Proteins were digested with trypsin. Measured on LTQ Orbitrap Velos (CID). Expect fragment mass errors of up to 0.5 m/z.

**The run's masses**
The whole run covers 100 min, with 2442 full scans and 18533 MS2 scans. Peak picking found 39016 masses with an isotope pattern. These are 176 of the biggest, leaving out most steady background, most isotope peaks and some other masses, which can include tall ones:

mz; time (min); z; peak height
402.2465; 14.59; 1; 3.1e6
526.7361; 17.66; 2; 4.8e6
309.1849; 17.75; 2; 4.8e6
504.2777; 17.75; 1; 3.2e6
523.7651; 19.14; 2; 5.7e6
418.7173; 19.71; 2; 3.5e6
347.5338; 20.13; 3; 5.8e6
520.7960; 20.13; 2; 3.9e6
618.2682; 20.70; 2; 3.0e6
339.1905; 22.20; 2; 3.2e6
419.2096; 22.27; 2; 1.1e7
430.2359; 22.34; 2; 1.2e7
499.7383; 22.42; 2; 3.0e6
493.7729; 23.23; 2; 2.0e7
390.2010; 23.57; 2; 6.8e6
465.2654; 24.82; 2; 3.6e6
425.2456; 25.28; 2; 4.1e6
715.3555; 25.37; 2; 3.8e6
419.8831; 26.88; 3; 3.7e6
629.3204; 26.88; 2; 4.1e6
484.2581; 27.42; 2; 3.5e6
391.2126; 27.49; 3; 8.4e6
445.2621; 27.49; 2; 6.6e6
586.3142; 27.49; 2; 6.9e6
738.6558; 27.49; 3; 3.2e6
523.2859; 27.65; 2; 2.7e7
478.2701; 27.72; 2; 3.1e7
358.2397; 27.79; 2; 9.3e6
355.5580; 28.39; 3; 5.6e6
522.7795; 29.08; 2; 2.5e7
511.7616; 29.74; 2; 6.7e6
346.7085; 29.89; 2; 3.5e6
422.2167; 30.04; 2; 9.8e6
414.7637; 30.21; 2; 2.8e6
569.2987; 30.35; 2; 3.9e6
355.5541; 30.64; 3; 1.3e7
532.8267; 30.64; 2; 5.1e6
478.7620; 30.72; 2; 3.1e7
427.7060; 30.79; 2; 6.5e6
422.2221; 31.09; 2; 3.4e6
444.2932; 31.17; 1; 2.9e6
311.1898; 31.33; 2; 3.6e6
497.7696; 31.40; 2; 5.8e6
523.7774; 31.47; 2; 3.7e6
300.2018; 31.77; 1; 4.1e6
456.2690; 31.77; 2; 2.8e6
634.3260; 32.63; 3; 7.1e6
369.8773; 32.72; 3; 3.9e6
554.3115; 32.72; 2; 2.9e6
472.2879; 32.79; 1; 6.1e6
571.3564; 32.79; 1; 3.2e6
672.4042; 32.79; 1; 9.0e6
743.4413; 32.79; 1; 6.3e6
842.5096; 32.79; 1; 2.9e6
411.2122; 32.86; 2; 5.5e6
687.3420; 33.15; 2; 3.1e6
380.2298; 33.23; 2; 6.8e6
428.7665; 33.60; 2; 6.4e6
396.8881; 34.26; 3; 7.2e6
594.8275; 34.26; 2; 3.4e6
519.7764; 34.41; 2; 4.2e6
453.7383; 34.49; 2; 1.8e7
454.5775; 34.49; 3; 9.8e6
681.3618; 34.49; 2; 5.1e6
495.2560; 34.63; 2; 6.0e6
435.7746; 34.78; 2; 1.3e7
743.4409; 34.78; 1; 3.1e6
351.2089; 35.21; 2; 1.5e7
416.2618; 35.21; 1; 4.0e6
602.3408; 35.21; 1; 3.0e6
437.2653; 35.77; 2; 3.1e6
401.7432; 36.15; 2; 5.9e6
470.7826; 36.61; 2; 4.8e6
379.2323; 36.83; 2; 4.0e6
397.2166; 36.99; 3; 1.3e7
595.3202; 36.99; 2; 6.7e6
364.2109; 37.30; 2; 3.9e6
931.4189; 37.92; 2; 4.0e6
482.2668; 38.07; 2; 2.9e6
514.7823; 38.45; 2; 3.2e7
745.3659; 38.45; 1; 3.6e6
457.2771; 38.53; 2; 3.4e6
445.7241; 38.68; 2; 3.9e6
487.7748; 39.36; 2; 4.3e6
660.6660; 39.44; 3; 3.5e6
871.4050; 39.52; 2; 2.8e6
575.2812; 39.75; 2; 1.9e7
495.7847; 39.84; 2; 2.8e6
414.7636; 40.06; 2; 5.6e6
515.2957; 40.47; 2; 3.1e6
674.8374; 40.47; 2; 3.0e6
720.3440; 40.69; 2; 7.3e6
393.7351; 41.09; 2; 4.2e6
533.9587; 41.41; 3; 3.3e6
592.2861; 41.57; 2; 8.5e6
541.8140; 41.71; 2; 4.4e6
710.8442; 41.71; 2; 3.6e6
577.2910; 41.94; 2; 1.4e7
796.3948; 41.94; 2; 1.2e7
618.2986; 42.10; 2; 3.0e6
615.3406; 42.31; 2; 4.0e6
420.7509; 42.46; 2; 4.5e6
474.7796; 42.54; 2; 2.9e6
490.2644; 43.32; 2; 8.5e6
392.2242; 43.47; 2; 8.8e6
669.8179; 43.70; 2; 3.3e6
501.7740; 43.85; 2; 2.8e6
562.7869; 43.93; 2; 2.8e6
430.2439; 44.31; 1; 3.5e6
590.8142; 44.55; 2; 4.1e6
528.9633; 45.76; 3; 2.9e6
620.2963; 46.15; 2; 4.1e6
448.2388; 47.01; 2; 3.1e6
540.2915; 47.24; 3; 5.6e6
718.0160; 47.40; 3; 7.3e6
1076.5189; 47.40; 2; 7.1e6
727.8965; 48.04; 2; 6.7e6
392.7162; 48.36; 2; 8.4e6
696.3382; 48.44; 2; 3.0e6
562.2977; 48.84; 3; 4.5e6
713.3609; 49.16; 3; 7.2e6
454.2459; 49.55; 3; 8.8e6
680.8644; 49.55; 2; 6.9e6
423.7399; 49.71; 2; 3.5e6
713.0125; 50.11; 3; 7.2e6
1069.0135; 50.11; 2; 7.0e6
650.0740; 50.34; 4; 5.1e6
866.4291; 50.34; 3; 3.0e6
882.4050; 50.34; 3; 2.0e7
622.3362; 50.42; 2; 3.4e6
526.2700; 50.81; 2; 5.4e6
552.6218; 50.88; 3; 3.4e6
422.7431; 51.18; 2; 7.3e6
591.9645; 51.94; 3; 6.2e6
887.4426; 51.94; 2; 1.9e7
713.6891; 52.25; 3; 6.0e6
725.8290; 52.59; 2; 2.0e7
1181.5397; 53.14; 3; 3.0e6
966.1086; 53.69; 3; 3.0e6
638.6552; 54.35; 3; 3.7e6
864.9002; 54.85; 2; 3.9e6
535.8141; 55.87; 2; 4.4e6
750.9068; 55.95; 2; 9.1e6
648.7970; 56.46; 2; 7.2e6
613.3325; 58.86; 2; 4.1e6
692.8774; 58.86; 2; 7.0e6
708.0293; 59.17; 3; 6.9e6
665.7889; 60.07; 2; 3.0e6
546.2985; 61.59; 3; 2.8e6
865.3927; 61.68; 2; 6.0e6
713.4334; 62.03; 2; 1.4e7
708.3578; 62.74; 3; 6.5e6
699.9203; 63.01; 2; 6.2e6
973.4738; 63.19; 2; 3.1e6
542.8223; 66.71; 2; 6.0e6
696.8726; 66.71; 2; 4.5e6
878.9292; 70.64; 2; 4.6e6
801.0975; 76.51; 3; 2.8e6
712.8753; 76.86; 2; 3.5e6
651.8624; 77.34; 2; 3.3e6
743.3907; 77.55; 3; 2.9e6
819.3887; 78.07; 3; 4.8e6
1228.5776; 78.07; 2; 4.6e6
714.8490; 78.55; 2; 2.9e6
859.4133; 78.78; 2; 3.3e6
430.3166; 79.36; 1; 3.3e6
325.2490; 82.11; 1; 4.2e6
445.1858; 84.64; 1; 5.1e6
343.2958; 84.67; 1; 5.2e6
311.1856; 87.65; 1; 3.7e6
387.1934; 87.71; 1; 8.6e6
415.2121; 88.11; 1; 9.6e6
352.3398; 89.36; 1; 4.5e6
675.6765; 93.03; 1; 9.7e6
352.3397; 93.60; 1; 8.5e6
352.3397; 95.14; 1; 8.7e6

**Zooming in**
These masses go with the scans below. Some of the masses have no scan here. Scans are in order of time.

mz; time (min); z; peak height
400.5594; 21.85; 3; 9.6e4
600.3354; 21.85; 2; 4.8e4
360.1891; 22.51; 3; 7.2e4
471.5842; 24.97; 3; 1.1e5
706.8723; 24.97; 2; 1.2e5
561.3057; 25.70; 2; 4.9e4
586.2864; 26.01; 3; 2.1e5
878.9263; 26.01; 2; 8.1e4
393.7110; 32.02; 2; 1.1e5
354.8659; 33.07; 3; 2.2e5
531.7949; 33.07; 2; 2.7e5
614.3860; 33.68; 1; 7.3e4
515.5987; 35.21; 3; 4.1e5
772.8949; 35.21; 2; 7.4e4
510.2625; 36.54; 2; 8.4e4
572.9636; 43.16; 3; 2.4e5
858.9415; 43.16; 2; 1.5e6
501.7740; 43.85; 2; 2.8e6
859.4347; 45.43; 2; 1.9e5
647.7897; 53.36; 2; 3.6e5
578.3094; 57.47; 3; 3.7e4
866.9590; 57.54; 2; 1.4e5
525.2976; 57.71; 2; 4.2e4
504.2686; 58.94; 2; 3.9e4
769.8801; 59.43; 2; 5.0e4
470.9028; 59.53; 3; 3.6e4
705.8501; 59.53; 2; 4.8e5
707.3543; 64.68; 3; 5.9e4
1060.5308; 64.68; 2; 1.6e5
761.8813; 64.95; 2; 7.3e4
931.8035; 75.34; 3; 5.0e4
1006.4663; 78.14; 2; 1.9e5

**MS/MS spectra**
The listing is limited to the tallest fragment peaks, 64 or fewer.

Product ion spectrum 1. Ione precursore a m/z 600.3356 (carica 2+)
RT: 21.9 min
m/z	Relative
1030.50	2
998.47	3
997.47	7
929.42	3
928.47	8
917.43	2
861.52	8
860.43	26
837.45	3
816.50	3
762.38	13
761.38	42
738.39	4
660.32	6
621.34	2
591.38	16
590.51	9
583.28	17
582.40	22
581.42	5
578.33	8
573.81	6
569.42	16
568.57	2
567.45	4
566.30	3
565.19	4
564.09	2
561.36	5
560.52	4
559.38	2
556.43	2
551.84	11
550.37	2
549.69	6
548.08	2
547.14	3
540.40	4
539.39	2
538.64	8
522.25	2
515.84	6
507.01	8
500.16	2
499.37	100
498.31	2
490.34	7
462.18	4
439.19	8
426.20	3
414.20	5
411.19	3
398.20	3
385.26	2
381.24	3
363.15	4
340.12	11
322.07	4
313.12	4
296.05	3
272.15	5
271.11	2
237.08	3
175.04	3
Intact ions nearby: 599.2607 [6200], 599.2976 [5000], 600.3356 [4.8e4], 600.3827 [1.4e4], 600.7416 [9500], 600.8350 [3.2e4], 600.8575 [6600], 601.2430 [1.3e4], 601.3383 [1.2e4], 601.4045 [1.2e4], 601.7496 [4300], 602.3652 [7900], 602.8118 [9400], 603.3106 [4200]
Fragment matches:
363.15  y(3)+
462.18  y(4)+
561.36  y(5)+
660.32  y(6)+
761.38  y(7)+
381.24  y(7)++
860.43  y(8)+
997.47  y(9)+
499.37  y(9)++
340.12  b(3)+
439.19  b(4)+
738.39  b(7)+
837.45  b(8)+
322.07  b(3)-H2O+
522.25  b(5)-H2O+
621.34  b(6)-H2O+
175.04  a(2)+
411.19  a(4)+
591.38  p-H2O++
762.38  y(7)+ iso1
861.52  y(8)+ iso1
998.47  y(9)+ iso1
Plausible peptides:
#1 TTHVTVVVSEK (prob. 99%)

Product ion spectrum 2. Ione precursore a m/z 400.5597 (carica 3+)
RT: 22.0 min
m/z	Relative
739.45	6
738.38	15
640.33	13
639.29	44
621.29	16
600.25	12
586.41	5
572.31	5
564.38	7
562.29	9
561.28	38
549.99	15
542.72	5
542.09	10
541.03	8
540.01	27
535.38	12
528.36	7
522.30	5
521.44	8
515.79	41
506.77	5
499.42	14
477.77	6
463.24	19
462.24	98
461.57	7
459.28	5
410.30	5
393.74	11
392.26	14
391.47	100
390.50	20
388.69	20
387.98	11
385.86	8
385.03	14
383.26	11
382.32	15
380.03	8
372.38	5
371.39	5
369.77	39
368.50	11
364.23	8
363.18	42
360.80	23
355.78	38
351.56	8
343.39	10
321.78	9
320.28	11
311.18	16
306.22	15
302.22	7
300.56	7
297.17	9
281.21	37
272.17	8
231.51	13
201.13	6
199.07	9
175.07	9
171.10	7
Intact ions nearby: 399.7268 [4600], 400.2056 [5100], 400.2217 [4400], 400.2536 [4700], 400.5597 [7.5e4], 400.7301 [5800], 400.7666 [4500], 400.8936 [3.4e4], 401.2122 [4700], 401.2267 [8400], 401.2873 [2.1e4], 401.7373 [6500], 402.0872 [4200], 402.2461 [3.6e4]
The same neutral mass as scan 1, at another charge and at about the same time. Recurring here: that scan's b(7)+, y(3)+, y(4)+, y(5)+ and y(9)++.
Fragment matches:
363.18  y(3)+
462.24  y(4)+
561.28  y(5)+
281.21  y(5)++
499.42  y(9)++
549.99  y(10)++
639.29  b(6)+
320.28  b(6)++
738.38  b(7)+
369.77  b(7)++
272.17  y(5)-H2O++
621.29  b(6)-H2O+
311.18  b(6)-H2O++
175.07  a(2)+
364.23  y(3)+ iso1
463.24  y(4)+ iso1
562.29  y(5)+ iso1
640.33  b(6)+ iso1
739.45  b(7)+ iso1
Plausible peptides:
#1 TTHVTVVVSEK (prob. 99%)

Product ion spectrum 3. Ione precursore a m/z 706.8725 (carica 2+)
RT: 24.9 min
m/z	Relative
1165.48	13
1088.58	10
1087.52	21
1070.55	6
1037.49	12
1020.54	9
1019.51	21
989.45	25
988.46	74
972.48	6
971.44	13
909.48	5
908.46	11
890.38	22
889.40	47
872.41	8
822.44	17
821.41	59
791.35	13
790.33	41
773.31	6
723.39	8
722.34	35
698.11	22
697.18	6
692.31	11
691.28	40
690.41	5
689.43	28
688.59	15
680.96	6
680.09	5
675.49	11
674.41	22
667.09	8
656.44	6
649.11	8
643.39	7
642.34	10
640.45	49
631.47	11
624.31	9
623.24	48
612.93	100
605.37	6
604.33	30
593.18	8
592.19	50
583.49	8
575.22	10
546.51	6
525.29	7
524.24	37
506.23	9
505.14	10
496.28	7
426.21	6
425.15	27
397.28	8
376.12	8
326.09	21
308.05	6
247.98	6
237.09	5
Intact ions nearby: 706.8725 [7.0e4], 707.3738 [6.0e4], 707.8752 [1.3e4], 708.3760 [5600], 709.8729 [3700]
Fragment matches:
247.98  y(2)+
376.12  y(3)+
505.14  y(4)+
592.19  y(5)+
691.28  y(6)+
790.33  y(7)+
889.40  y(8)+
988.46  y(9)+
1087.52  y(10)+
612.93  y(11)++
656.44  y(12)++
326.09  b(3)+
425.15  b(4)+
524.24  b(5)+
623.24  b(6)+
722.34  b(7)+
821.41  b(8)+
908.46  b(9)+
1037.49  b(10)+
1165.48  b(11)+
583.49  b(11)++
640.45  b(12)++
773.31  y(7)-NH3+
872.41  y(8)-NH3+
971.44  y(9)-NH3+
1070.55  y(10)-NH3+
308.05  b(3)-H2O+
1019.51  b(10)-H2O+
496.28  a(5)+
698.11  p-H2O++
426.21  b(4)+ iso1
525.29  b(5)+ iso1
593.18  y(5)+ iso1
624.31  b(6)+ iso1
692.31  y(6)+ iso1
723.39  b(7)+ iso1
791.35  y(7)+ iso1
822.44  b(8)+ iso1
890.38  y(8)+ iso1
909.48  b(9)+ iso1
972.48  y(9)-NH3+ iso1
989.45  y(9)+ iso1
1020.54  b(10)-H2O+ iso1
1088.58  y(10)+ iso1
Plausible peptides:
#1 TSHVVVVVSEKND (prob. 99%)

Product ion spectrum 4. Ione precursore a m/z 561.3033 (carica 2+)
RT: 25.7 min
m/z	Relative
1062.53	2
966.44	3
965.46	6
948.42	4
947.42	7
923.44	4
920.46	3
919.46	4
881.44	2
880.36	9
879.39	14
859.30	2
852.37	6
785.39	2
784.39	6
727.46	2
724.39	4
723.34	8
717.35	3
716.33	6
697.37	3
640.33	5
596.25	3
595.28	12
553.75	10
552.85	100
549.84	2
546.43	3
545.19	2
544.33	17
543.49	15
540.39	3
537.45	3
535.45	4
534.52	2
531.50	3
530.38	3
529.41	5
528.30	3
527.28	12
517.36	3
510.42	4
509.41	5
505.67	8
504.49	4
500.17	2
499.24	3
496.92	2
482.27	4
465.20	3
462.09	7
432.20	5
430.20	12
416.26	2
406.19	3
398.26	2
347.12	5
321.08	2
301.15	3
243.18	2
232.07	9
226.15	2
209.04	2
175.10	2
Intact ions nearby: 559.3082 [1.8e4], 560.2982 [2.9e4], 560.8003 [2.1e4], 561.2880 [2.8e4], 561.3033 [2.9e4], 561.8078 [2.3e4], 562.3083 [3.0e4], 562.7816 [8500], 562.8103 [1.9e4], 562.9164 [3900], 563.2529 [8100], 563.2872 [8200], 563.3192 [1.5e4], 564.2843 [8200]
Fragment matches:
175.10  y(1)+
482.27  y(4)+
595.28  y(5)+
852.37  y(7)+
965.46  y(8)+
398.26  b(3)+
527.28  b(4)+
640.33  b(5)+
697.37  b(6)+
784.39  b(7)+
321.08  y(2)-NH3+
465.20  y(4)-NH3+
499.24  a(4)+
919.46  a(8)+
528.30  b(4)+ iso1
596.25  y(5)+ iso1
785.39  b(7)+ iso1
966.44  y(8)+ iso1
Plausible peptides:
#1 RLQEIGSYR (prob. 90%)

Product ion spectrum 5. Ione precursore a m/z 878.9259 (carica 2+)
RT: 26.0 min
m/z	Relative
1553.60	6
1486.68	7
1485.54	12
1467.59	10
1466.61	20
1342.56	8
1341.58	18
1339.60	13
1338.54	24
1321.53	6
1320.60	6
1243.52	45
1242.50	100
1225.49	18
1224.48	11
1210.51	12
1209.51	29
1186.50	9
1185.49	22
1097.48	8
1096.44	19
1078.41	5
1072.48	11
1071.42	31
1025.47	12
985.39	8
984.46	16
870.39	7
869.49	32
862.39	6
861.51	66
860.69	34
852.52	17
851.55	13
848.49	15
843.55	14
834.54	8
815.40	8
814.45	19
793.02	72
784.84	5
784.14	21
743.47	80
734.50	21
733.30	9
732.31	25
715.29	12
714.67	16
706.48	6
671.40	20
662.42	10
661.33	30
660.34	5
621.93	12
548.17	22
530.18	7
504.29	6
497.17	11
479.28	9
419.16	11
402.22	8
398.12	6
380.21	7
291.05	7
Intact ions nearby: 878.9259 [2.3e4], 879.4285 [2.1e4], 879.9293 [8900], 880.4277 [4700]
Fragment matches:
291.05  y(3)+
419.16  y(4)+
548.17  y(5)+
661.33  y(6)+
732.31  y(7)+
869.49  y(8)+
984.46  y(9)+
1071.42  y(10)+
1185.49  y(11)+
1242.50  y(12)+
621.93  y(12)++
1341.58  y(13)+
671.40  y(13)++
1485.54  y(15)+
743.47  y(15)++
793.02  y(16)++
843.55  y(17)++
1025.47  b(11)+
1096.44  b(12)+
1209.51  b(13)+
1338.54  b(14)+
1466.61  b(15)+
1553.60  b(16)+
402.22  y(4)-NH3+
530.18  y(5)-H2O+
1224.48  y(12)-H2O+
1225.49  y(12)-NH3+
834.54  y(17)-H2O++
398.12  b(5)-H2O+
497.17  b(6)-H2O+
1078.41  b(12)-H2O+
1320.60  b(14)-H2O+
715.29  y(7)-NH3+ or y(14)++
662.42  y(6)+ iso1
733.30  y(7)+ iso1
985.39  y(9)+ iso1
1072.48  y(10)+ iso1
1097.48  b(12)+ iso1
1186.50  y(11)+ iso1
1210.51  b(13)+ iso1
1243.52  y(12)+ iso1
1339.60  b(14)+ iso1
1342.56  y(13)+ iso1
1486.68  y(15)+ iso1
Plausible peptides:
#1 ATVGSVGNSDHALEQSGK (prob. 99%)

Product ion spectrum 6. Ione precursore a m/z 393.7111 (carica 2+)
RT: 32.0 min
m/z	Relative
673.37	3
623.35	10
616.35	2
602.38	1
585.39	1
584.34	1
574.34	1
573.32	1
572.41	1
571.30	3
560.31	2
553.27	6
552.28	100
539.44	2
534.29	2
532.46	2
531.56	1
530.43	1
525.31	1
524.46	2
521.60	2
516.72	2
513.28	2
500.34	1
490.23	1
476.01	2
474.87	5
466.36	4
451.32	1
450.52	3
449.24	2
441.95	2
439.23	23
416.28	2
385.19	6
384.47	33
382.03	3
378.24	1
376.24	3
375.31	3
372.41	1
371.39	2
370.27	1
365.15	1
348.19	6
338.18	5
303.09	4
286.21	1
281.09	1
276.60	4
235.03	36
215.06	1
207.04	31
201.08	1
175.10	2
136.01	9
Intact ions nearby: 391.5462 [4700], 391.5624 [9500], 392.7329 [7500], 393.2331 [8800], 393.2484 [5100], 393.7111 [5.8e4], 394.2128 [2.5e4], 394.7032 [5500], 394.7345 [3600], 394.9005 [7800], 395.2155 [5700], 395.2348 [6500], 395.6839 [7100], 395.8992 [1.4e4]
Fragment matches: -
Plausible peptides: none found

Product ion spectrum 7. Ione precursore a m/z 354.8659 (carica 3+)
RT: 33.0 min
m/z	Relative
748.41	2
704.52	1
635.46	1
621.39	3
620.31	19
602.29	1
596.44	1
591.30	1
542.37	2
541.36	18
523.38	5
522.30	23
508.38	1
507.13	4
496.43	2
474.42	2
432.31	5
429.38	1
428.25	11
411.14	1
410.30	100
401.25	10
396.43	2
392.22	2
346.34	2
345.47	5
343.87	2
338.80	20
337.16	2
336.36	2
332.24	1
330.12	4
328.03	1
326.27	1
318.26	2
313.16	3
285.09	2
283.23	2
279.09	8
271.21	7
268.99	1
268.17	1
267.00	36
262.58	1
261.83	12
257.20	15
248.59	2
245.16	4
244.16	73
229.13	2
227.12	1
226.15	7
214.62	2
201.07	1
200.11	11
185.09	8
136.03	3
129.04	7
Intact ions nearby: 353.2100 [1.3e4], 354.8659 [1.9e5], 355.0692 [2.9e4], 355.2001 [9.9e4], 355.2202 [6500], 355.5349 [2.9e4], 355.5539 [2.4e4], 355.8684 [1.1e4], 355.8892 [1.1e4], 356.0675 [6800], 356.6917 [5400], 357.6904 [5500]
Fragment matches:
244.16  y(2)+
522.30  y(4)+
261.83  y(4)++
318.26  y(5)++
432.31  y(7)++
496.43  y(8)++
200.11  b(2)+
313.16  b(3)+
428.25  b(4)+
214.62  b(4)++
541.36  b(5)+
271.21  b(5)++
410.30  b(7)++
226.15  y(2)-H2O+
401.25  b(7)-H2O++
136.03  imm Y
429.38  b(4)+ iso1
542.37  b(5)+ iso1
Plausible peptides:
#1 AKIDLYDPK (prob. 99%)

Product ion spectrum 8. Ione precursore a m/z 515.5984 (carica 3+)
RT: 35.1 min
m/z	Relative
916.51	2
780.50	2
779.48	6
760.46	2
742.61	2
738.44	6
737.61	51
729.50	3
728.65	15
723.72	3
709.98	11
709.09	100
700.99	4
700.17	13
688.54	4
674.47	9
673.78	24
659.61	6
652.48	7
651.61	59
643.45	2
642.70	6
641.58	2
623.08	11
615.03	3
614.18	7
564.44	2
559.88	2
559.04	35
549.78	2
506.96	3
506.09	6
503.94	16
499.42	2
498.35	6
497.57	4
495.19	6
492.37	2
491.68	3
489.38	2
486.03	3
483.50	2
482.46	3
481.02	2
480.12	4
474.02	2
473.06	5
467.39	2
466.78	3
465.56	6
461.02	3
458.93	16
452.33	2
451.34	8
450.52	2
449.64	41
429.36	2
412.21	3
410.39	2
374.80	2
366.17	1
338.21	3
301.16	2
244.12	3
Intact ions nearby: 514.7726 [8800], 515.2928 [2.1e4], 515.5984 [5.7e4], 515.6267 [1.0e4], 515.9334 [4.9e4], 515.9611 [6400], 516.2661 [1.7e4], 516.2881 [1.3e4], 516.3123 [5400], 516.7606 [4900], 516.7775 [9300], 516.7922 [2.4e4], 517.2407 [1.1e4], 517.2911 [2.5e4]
Fragment matches:
338.21  y(2)+
451.34  y(3)+
564.44  y(4)+
779.48  y(7)+
916.51  y(8)+
458.93  y(8)++
559.04  y(10)++
623.08  y(11)++
709.09  y(13)++
737.61  y(14)++
244.12  b(3)+
429.36  b(5)+
700.17  y(13)-H2O++
728.65  y(14)-H2O++
412.21  b(5)-NH3+
498.35  b(6)-H2O+
651.61  y(12)++ or y(5)+
452.33  y(3)+ iso1
499.42  b(6)-H2O+ iso1
780.50  y(7)+ iso1
Plausible peptides:
#1 AGDGQSIHAGSIIYR (prob. 99%)

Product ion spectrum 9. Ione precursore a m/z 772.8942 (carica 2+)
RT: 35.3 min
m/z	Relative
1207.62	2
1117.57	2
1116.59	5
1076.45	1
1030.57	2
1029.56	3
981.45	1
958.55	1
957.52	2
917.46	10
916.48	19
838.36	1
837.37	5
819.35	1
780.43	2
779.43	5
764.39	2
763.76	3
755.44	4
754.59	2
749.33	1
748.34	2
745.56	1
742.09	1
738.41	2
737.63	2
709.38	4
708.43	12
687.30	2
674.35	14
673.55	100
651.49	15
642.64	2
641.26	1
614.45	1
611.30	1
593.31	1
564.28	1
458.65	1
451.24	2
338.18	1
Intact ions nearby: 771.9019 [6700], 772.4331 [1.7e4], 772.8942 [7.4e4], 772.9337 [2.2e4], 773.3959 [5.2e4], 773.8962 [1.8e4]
Same neutral mass as scan 8, in a different charge state and at about the same time. Recurring here: that scan's y(2)+, y(3)+, y(7)+ and y(8)+.
Fragment matches:
338.18  y(2)+
451.24  y(3)+
708.43  y(6)+
779.43  y(7)+
916.48  y(8)+
1029.56  y(9)+
1116.59  y(10)+
837.37  b(9)+
981.45  b(11)+
1207.62  b(13)+
748.34  b(8)-H2O+
651.49  y(5)+ or y(12)++
763.76  p-H2O++
709.38  y(6)+ iso1
780.43  y(7)+ iso1
838.36  b(9)+ iso1
917.46  y(8)+ iso1
1030.57  y(9)+ iso1
1117.57  y(10)+ iso1
Plausible peptides:
#1 AGDGQSIHAGSIIYR (prob. 99%)

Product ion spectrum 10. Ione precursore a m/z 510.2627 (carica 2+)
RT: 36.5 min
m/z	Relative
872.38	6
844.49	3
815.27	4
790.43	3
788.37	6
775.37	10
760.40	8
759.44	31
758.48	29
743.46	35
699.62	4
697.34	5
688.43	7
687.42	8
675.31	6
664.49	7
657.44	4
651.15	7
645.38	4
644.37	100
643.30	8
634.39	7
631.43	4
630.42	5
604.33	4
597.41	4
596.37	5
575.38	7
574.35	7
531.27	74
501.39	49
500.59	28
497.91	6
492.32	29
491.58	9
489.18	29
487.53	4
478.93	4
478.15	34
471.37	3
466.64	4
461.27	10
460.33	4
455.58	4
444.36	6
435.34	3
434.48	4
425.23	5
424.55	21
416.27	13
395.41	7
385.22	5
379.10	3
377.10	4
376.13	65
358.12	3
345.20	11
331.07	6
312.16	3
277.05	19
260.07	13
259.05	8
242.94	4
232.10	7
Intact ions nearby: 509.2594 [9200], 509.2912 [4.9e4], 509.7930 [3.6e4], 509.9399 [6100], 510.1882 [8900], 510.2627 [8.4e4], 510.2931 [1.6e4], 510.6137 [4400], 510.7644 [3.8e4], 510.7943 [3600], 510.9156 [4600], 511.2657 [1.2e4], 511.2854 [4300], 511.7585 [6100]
Fragment matches:
232.10  y(2)+
345.20  y(3)+
416.27  y(4)+
531.27  y(5)+
644.37  y(6)+
743.46  y(7)+
872.38  y(8)+
277.05  b(2)+
376.13  b(3)+
489.18  b(4)+
604.33  b(5)+
675.31  b(6)+
788.37  b(7)+
259.05  b(2)-H2O+
260.07  b(2)-NH3+
358.12  b(3)-H2O+
461.27  a(4)+
501.39  p-H2O++
377.10  b(3)+ iso1
645.38  y(6)+ iso1
Plausible peptides:
#1 M(ox)EVIN(deam)AIGR (prob. 99%)

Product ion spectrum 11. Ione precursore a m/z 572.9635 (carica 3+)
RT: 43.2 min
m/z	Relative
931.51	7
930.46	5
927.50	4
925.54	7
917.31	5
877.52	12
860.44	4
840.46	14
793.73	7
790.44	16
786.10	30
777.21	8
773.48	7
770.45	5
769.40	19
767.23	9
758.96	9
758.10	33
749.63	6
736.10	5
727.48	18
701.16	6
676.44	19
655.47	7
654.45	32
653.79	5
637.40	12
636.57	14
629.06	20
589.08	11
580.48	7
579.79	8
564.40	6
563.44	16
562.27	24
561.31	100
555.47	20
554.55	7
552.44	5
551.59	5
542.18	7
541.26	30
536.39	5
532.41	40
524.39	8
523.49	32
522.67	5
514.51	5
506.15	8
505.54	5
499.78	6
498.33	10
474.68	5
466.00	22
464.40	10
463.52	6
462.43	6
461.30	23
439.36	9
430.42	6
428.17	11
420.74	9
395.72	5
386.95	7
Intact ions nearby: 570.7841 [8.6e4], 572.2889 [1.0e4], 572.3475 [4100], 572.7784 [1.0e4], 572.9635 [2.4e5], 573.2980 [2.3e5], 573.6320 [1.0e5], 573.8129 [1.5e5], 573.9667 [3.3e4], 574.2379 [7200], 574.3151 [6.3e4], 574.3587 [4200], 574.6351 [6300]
Fragment matches:
461.30  y(5)+
676.44  y(7)+
790.44  y(8)+
395.72  y(8)++
877.52  y(9)+
439.36  y(9)++
532.41  y(11)++
589.08  y(12)++
767.23  y(15)++
428.17  b(4)+
541.26  b(5)+
654.45  b(6)+
769.40  b(7)+
840.46  b(8)+
420.74  b(8)++
927.50  b(9)+
464.40  b(9)++
629.06  b(12)++
786.10  b(16)++
758.10  y(15)-H2O++
727.48  b(15)-H2O++
462.43  y(5)+ iso1
542.18  b(5)+ iso1
655.47  b(6)+ iso1
770.45  b(7)+ iso1
Plausible peptides:
#1 LANEIIDASNNTGSAVK (prob. 99%)

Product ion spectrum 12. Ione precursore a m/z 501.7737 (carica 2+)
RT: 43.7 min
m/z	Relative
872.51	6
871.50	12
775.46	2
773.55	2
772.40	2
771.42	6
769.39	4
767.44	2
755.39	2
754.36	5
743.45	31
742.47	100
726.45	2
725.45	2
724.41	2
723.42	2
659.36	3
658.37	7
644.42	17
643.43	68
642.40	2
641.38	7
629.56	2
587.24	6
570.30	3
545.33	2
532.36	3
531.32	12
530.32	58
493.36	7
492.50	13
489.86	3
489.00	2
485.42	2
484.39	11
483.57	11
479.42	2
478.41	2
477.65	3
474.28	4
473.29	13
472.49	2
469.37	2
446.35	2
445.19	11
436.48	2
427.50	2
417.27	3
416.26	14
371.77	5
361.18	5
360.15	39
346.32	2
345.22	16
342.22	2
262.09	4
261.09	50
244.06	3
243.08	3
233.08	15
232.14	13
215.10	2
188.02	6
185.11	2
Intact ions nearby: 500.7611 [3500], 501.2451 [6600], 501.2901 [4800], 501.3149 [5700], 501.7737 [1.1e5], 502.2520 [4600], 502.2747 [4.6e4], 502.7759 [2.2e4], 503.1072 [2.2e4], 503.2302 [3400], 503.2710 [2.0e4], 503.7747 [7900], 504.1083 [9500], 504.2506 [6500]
Compared with scan 10, the neutral mass is about 16.98 Da lighter. The peaks in common include scan 10's y(2)+, y(3)+ and y(4)+. Moved by the same mass: scan 10's b(5)+ to 587.24, b(6)+ to 658.37, b(7)+ to 771.42.
Fragment matches:
232.14  y(2)+
345.22  y(3)+
416.26  y(4)+
530.32  y(5)+
643.43  y(6)+
742.47  y(7)+
371.77  y(7)++
871.50  y(8)+
261.09  b(2)+
360.15  b(3)+
473.29  b(4)+
587.24  b(5)+
658.37  b(6)+
771.42  b(7)+
725.45  y(7)-NH3+
243.08  b(2)-H2O+
342.22  b(3)-H2O+
570.30  b(5)-NH3+
641.38  b(6)-NH3+
754.36  b(7)-NH3+
233.08  a(2)+
361.18  b(3)+ iso1
417.27  y(4)+ iso1
474.28  b(4)+ iso1
531.32  y(5)+ iso1
642.40  b(6)-NH3+ iso1
644.42  y(6)+ iso1
659.36  b(6)+ iso1
743.45  y(7)+ iso1
755.39  b(7)-NH3+ iso1
772.40  b(7)+ iso1
872.51  y(8)+ iso1
Plausible peptides:
#1 MEVINAIGR (prob. 99%)

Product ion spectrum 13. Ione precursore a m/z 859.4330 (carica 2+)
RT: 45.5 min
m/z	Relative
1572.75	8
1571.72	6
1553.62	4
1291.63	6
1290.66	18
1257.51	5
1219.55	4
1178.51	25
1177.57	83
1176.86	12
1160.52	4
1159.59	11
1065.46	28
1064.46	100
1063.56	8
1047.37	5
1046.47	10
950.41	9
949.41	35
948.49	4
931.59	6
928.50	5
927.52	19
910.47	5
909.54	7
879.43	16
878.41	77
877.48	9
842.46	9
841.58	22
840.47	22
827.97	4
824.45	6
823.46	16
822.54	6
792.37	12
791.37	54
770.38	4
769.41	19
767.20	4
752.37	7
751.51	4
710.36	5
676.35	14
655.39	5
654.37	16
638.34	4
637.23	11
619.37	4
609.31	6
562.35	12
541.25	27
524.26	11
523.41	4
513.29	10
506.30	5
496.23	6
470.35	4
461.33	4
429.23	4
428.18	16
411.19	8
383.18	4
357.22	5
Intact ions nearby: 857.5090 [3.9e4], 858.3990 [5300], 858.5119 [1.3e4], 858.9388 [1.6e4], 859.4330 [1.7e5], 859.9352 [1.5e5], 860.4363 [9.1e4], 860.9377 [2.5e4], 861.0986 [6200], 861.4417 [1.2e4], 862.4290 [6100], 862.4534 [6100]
Against scan 11, the neutral mass is about 0.98 Da heavier. Shared peaks include that scan's b(4)+, b(5)+, b(6)+, b(7)+, b(8)+, b(9)+, y(5)+ and y(7)+.
Fragment matches:
461.33  y(5)+
562.35  y(6)+
676.35  y(7)+
791.37  y(8)+
878.41  y(9)+
949.41  y(10)+
1064.46  y(11)+
1177.57  y(12)+
1290.66  y(13)+
710.36  y(14)++
428.18  b(4)+
541.25  b(5)+
654.37  b(6)+
769.41  b(7)+
840.47  b(8)+
927.52  b(9)+
1257.51  b(12)+
1571.72  b(16)+
1046.47  y(11)-H2O+
1159.59  y(12)-H2O+
411.19  b(4)-NH3+
523.41  b(5)-H2O+
524.26  b(5)-NH3+
751.51  b(7)-H2O+
752.37  b(7)-NH3+
822.54  b(8)-H2O+
823.46  b(8)-NH3+
909.54  b(9)-H2O+
513.29  a(5)+
429.23  b(4)+ iso1
655.39  b(6)+ iso1
770.38  b(7)+ iso1
792.37  y(8)+ iso1
824.45  b(8)-NH3+ iso1
879.43  y(9)+ iso1
928.50  b(9)+ iso1
950.41  y(10)+ iso1
1065.46  y(11)+ iso1
1178.51  y(12)+ iso1
1291.63  y(13)+ iso1
Plausible peptides:
#1 LANEIIDASN(deam)NTGSAVK (prob. 90%)
#2 LANEIIDASNN(deam)TGSAVK (prob. 10%)
The fragments leave the site open.

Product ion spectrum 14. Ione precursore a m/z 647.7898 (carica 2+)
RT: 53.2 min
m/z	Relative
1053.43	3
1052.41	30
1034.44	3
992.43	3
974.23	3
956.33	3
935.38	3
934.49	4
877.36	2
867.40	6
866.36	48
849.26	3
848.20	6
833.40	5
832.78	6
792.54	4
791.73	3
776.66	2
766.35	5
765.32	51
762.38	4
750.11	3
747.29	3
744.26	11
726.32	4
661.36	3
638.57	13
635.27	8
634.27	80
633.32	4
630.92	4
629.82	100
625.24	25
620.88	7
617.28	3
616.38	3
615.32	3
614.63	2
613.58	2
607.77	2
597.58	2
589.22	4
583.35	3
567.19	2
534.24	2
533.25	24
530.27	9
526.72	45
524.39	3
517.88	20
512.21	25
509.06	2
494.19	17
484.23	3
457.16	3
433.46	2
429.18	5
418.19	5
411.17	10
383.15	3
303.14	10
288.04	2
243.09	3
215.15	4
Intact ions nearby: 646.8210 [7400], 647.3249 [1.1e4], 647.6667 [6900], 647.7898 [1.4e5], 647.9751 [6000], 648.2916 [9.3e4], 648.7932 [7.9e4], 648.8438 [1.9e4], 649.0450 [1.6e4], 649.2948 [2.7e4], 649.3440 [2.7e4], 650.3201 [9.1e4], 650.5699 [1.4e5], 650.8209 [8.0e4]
Fragment matches:
303.14  y(2)+
418.19  y(3)+
533.25  y(4)+
634.27  y(5)+
765.32  y(6)+
383.15  y(6)++
866.36  y(7)+
1052.41  y(8)+
526.72  y(8)++
583.35  y(9)++
243.09  b(2)+
429.18  b(3)+
530.27  b(4)+
661.36  b(5)+
762.38  b(6)+
877.36  b(7)+
992.43  b(8)+
747.29  y(6)-H2O+
1034.44  y(8)-H2O+
517.88  y(8)-H2O++
411.17  b(3)-H2O+
512.21  b(4)-H2O+
744.26  b(6)-H2O+
215.15  a(2)+
633.32  a(5)+
638.57  p-H2O++
534.24  y(4)+ iso1
635.27  y(5)+ iso1
766.35  y(6)+ iso1
867.40  y(7)+ iso1
1053.43  y(8)+ iso1
Plausible peptides:
#1 EIWTMTDDQR (prob. 99%)

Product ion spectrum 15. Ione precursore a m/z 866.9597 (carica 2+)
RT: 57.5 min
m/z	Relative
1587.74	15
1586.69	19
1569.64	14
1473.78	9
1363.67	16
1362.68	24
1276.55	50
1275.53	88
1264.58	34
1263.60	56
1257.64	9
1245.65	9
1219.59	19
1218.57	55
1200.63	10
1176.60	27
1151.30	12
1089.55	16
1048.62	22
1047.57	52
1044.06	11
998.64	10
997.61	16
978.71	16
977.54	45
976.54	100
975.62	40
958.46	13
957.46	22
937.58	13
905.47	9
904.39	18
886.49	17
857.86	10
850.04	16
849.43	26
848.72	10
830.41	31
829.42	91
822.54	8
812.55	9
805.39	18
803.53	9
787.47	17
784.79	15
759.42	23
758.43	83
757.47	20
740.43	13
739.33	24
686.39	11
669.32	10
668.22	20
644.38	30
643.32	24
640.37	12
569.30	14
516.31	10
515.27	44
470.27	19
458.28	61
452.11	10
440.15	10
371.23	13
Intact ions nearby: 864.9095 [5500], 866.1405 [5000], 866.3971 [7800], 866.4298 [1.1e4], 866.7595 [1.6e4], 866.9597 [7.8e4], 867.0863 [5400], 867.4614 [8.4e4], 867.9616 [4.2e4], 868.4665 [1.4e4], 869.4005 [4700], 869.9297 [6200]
Fragment matches:
458.28  y(4)+
515.27  y(5)+
644.38  y(6)+
758.43  y(7)+
829.42  y(8)+
976.54  y(9)+
1047.57  y(10)+
1176.60  y(11)+
1263.60  y(12)+
1362.68  y(13)+
371.23  b(4)+
470.27  b(5)+
686.39  b(7)+
757.47  b(8)+
904.39  b(9)+
975.62  b(10)+
1089.55  b(11)+
1218.57  b(12)+
1275.53  b(13)+
1473.78  b(15)+
1586.69  b(16)+
1245.65  y(12)-H2O+
739.33  b(8)-H2O+
886.49  b(9)-H2O+
957.46  b(10)-H2O+
1200.63  b(12)-H2O+
1257.64  b(13)-H2O+
857.86  p-H2O++
516.31  y(5)+ iso1
759.42  y(7)+ iso1
830.41  y(8)+ iso1
905.47  b(9)+ iso1
977.54  y(9)+ iso1
1048.62  y(10)+ iso1
1219.59  b(12)+ iso1
1264.58  y(12)+ iso1
1276.55  b(13)+ iso1
1363.67  y(13)+ iso1
1587.74  b(16)+ iso1
Plausible peptides:
#1 ASLVVSEAFANEGPTLK (prob. 99%)

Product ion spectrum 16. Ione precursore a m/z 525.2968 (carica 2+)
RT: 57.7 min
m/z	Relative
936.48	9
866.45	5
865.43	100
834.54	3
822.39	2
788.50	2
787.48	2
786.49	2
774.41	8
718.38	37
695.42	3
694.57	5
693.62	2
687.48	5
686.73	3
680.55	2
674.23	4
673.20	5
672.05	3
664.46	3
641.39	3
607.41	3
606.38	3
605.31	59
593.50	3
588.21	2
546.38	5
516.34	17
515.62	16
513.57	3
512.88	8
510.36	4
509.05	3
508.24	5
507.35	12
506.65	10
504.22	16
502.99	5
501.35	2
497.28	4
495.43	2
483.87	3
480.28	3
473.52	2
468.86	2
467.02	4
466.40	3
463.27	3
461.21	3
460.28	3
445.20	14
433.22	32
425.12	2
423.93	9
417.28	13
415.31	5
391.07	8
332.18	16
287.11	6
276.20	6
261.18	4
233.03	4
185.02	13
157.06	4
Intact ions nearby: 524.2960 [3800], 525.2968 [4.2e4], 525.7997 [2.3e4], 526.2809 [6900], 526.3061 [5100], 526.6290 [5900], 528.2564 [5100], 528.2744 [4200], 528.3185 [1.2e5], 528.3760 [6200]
Fragment matches:
276.20  y(2)+
391.07  y(3)+
504.22  y(4)+
605.31  y(5)+
718.38  y(6)+
865.43  y(7)+
433.22  y(7)++
936.48  y(8)+
185.02  b(2)+
332.18  b(3)+
445.20  b(4)+
546.38  b(5)+
774.41  b(7)+
641.39  b(6)-H2O+
157.06  a(2)+
417.28  a(4)+
516.34  p-H2O++
606.38  y(5)+ iso1
866.45  y(7)+ iso1
Plausible peptides:
#1 LAFITIDEK (prob. 50%)
#2 IAFITIDEK (prob. 50%)
I/L variants: identical fragment masses.

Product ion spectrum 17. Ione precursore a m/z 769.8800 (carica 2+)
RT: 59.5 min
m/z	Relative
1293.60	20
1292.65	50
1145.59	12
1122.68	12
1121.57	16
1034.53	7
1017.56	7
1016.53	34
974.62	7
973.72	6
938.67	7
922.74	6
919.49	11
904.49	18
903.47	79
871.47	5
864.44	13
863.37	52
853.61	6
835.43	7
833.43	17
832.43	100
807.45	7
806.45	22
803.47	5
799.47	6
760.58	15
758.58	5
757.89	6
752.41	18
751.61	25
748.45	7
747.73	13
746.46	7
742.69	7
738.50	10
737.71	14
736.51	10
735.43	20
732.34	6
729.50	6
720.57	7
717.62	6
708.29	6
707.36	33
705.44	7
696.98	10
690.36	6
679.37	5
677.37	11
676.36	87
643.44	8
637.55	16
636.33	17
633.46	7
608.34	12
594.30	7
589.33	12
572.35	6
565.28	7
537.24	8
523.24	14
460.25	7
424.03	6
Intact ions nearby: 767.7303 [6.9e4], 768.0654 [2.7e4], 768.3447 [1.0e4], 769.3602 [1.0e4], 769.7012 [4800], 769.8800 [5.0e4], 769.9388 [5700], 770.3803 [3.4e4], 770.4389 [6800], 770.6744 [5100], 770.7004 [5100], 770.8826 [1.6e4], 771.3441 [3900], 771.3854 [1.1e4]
Fragment matches:
460.25  y(4)+
589.33  y(5)+
676.36  y(6)+
832.43  y(8)+
537.24  b(4)+
707.36  b(6)+
863.37  b(8)+
572.35  y(5)-NH3+
871.47  y(9)-H2O+
690.36  b(6)-NH3+
746.46  b(7)-H2O+
679.37  a(6)+
835.43  a(8)+
677.37  y(6)+ iso1
708.29  b(6)+ iso1
833.43  y(8)+ iso1
864.44  b(8)+ iso1
Plausible peptides:
#1 IM(ox)FEIGGVSEDVAR (prob. 90%)

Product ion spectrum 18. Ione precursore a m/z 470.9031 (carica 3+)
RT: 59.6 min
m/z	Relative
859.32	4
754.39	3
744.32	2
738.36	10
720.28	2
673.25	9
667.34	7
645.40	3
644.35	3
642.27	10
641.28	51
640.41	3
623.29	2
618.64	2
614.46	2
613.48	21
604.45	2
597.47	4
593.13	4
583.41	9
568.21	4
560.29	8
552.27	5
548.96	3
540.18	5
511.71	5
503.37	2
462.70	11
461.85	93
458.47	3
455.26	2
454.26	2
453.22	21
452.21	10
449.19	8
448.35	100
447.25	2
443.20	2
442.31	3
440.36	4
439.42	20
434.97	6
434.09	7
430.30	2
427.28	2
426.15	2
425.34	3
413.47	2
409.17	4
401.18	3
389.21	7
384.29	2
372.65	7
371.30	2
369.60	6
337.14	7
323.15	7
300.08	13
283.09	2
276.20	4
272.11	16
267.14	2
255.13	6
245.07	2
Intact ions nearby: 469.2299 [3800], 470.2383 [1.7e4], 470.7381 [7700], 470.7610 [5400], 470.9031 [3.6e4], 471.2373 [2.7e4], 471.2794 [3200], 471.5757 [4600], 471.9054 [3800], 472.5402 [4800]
Fragment matches:
276.20  y(2)+
389.21  y(3)+
552.27  y(4)+
667.34  y(5)+
738.36  y(6)+
560.29  b(5)+
673.25  b(6)+
337.14  b(6)++
744.32  b(7)+
372.65  b(7)++
859.32  b(8)+
511.71  b(9)++
568.21  b(10)++
Plausible peptides:
#1 VM(ox)TDPIADYLTR (prob. 90%)

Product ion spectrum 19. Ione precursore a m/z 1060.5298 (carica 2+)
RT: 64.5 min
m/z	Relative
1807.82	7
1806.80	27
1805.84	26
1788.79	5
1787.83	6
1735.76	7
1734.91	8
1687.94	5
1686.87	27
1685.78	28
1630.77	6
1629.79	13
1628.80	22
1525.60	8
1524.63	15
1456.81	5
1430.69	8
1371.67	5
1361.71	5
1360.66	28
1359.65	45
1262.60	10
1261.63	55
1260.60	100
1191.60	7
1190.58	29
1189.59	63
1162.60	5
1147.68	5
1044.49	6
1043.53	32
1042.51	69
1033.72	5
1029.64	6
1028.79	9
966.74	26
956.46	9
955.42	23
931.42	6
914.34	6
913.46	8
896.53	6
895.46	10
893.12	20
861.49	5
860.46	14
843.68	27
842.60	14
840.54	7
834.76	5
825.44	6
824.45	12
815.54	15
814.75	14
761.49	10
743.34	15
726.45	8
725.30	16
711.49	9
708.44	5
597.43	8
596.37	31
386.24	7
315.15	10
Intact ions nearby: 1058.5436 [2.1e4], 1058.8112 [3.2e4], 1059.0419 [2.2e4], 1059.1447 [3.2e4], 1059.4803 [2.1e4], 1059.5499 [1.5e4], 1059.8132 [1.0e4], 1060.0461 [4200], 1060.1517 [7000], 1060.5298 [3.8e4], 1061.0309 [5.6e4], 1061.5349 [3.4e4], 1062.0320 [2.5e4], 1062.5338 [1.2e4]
Fragment matches:
315.15  y(3)+
386.24  y(4)+
596.37  y(6)+
711.49  y(7)+
840.54  y(8)+
955.42  y(9)+
1042.51  y(10)+
1189.59  y(11)+
1260.60  y(12)+
1359.65  y(13)+
1430.69  y(14)+
1628.80  y(16)+
1685.78  y(17)+
843.68  y(17)++
893.12  y(18)++
966.74  y(19)++
761.49  b(8)+
860.46  b(9)+
931.42  b(10)+
1524.63  b(15)+
1734.91  b(17)+
1805.84  b(18)+
743.34  b(8)-H2O+
913.46  b(10)-H2O+
1147.68  b(12)-H2O+
1787.83  b(18)-H2O+
597.43  y(6)+ iso1
861.49  b(9)+ iso1
956.46  y(9)+ iso1
1043.53  y(10)+ iso1
1190.58  y(11)+ iso1
1261.63  y(12)+ iso1
1360.66  y(13)+ iso1
1525.60  b(15)+ iso1
1629.79  y(16)+ iso1
1686.87  y(17)+ iso1
1735.76  b(17)+ iso1
1788.79  b(18)-H2O+ iso1
1806.80  b(18)+ iso1
Plausible peptides:
#1 STFVGPTAVAFSDEDPIAPAK (prob. 99%)

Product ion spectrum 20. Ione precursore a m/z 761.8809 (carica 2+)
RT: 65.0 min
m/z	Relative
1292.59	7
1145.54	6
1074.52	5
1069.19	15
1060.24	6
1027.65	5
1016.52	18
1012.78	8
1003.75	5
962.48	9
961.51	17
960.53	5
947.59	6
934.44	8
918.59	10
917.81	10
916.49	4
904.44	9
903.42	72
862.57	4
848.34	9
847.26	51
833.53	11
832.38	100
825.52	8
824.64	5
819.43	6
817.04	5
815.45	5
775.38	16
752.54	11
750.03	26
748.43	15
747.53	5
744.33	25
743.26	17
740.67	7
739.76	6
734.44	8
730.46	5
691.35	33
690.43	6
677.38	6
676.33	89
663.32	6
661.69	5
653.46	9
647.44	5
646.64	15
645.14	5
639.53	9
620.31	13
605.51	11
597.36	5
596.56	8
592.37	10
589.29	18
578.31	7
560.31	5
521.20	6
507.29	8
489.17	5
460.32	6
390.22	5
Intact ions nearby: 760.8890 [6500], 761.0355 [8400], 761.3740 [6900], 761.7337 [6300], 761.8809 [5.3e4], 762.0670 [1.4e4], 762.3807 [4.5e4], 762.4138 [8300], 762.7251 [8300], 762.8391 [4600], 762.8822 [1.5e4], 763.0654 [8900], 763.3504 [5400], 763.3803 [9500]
Compared with scan 17, this peptide measures about 16.00 Da lighter. Recurring here: scan 17's y(4)+, y(5)+, y(6)+ and y(8)+. Shifted by that mass: scan 17's b(4)+ to 521.20, b(6)+ to 691.35, b(8)+ to 847.26.
Fragment matches:
460.32  y(4)+
589.29  y(5)+
676.33  y(6)+
775.38  y(7)+
832.38  y(8)+
521.20  b(4)+
691.35  b(6)+
748.43  b(7)+
847.26  b(8)+
934.44  b(9)+
815.45  y(8)-NH3+
730.46  b(7)-H2O+
916.49  b(9)-H2O+
663.32  a(6)+
819.43  a(8)+
677.38  y(6)+ iso1
833.53  y(8)+ iso1
848.34  b(8)+ iso1
Plausible peptides:
#1 IMFEIGGVSEDVAR (prob. 95%)

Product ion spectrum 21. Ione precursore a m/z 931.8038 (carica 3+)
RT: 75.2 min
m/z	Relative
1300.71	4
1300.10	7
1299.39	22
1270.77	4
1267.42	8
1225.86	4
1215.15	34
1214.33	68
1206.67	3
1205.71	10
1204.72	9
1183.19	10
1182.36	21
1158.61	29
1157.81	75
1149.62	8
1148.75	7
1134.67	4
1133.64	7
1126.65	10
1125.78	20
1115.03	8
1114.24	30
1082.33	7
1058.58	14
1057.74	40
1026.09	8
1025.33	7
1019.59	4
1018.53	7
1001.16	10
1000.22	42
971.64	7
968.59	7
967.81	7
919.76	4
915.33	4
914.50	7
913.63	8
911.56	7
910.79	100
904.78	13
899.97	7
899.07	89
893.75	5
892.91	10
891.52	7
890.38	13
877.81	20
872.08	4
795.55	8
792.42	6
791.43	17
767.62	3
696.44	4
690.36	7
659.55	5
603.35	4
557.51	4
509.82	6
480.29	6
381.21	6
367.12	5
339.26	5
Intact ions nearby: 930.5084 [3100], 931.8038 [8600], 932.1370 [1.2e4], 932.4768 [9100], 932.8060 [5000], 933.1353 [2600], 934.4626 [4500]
Fragment matches:
603.35  y(6)+
690.36  y(7)+
791.43  y(8)+
890.38  y(9)+
1018.53  y(10)+
1133.64  y(11)+
1204.72  y(12)+
659.55  y(13)++
971.64  y(18)++
1000.22  y(19)++
1057.74  y(20)++
1114.24  y(21)++
1157.81  y(22)++
1214.33  y(23)++
1270.77  y(24)++
1299.39  y(25)++
899.07  y(26)+++
480.29  b(5)+
795.55  b(8)+ or b(15)++
792.42  y(8)+ iso1
891.52  y(9)+ iso1
1019.59  y(10)+ iso1
1134.67  y(11)+ iso1
Plausible peptides:
#1 VPGILSLDGNM(ox)FSELADKVTSGSNPTK (prob. 99%)

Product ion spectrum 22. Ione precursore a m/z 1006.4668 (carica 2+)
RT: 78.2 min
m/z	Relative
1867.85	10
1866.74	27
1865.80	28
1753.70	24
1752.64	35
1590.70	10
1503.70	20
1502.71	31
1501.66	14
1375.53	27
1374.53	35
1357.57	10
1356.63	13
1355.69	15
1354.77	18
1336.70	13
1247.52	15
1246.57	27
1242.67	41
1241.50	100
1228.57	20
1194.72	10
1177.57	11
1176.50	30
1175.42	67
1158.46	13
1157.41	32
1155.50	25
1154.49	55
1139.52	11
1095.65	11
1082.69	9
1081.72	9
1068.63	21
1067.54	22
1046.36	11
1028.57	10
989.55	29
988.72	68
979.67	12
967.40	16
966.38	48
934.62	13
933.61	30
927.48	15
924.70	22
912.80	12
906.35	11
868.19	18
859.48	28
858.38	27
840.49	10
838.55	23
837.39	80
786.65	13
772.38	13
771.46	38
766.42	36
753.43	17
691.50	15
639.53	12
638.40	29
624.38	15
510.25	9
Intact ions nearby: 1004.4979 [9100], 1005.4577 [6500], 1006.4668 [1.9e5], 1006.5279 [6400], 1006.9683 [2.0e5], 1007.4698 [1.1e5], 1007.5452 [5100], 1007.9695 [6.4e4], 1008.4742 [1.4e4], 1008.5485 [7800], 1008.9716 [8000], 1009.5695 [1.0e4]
Fragment matches:
510.25  y(4)+
638.40  y(5)+
766.42  y(6)+
837.39  y(7)+
966.38  y(8)+
1067.54  y(9)+
1154.49  y(10)+
1241.50  y(11)+
1354.77  y(12)+
1501.66  y(13)+
771.46  b(6)+
858.38  b(7)+
1046.36  b(9)+
1175.42  b(10)+
1246.57  b(11)+
1374.53  b(12)+
1502.71  b(13)+
1752.64  b(15)+
1865.80  b(16)+
1336.70  y(12)-H2O+
753.43  b(6)-H2O+
840.49  b(7)-H2O+
927.48  b(8)-H2O+
1028.57  b(9)-H2O+
1157.41  b(10)-H2O+
1228.57  b(11)-H2O+
639.53  y(5)+ iso1
772.38  b(6)+ iso1
838.55  y(7)+ iso1
967.40  y(8)+ iso1
1155.50  y(10)+ iso1
1158.46  b(10)-H2O+ iso1
1176.50  b(10)+ iso1
1242.67  y(11)+ iso1
1247.52  b(11)+ iso1
1355.69  y(12)+ iso1
1375.53  b(12)+ iso1
1503.70  b(13)+ iso1
1753.70  b(15)+ iso1
1866.74  b(16)+ iso1
Plausible peptides:
#1 FESFFLSSTEAQQSYLQ (prob. 99%)

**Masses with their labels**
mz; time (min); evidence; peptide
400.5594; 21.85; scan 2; TTHVTVVVSEK
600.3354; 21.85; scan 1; TTHVTVVVSEK
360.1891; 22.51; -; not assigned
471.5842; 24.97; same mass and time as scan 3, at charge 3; TSHVVVVVSEKND
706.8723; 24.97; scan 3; TSHVVVVVSEKND
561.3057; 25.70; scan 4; RLQEIGSYR
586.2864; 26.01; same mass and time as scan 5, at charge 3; ATVGSVGNSDHALEQSGK
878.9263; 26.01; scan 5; ATVGSVGNSDHALEQSGK
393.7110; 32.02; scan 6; not assigned
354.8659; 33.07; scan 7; AKIDLYDPK
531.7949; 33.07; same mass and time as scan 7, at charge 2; AKIDLYDPK
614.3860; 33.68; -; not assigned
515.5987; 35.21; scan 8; AGDGQSIHAGSIIYR
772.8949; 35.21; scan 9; AGDGQSIHAGSIIYR
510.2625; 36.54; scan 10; M(ox)EVIN(deam)AIGR
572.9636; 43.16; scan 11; LANEIIDASNNTGSAVK
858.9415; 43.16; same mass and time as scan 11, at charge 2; LANEIIDASNNTGSAVK
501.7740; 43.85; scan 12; MEVINAIGR
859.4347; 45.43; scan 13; LANEIIDASN(deam)NTGSAVK (site uncertain)
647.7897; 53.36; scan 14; EIWTMTDDQR
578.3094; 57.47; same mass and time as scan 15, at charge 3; ASLVVSEAFANEGPTLK
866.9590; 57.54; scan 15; ASLVVSEAFANEGPTLK
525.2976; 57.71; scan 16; LAFITIDEK (I or L uncertain)
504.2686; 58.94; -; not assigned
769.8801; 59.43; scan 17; IM(ox)FEIGGVSEDVAR
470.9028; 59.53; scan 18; VM(ox)TDPIADYLTR
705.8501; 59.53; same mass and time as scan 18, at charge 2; VM(ox)TDPIADYLTR
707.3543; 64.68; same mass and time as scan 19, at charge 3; STFVGPTAVAFSDEDPIAPAK
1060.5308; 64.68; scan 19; STFVGPTAVAFSDEDPIAPAK
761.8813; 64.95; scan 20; IMFEIGGVSEDVAR
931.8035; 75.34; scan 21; VPGILSLDGNM(ox)FSELADKVTSGSNPTK
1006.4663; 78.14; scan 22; FESFFLSSTEAQQSYLQ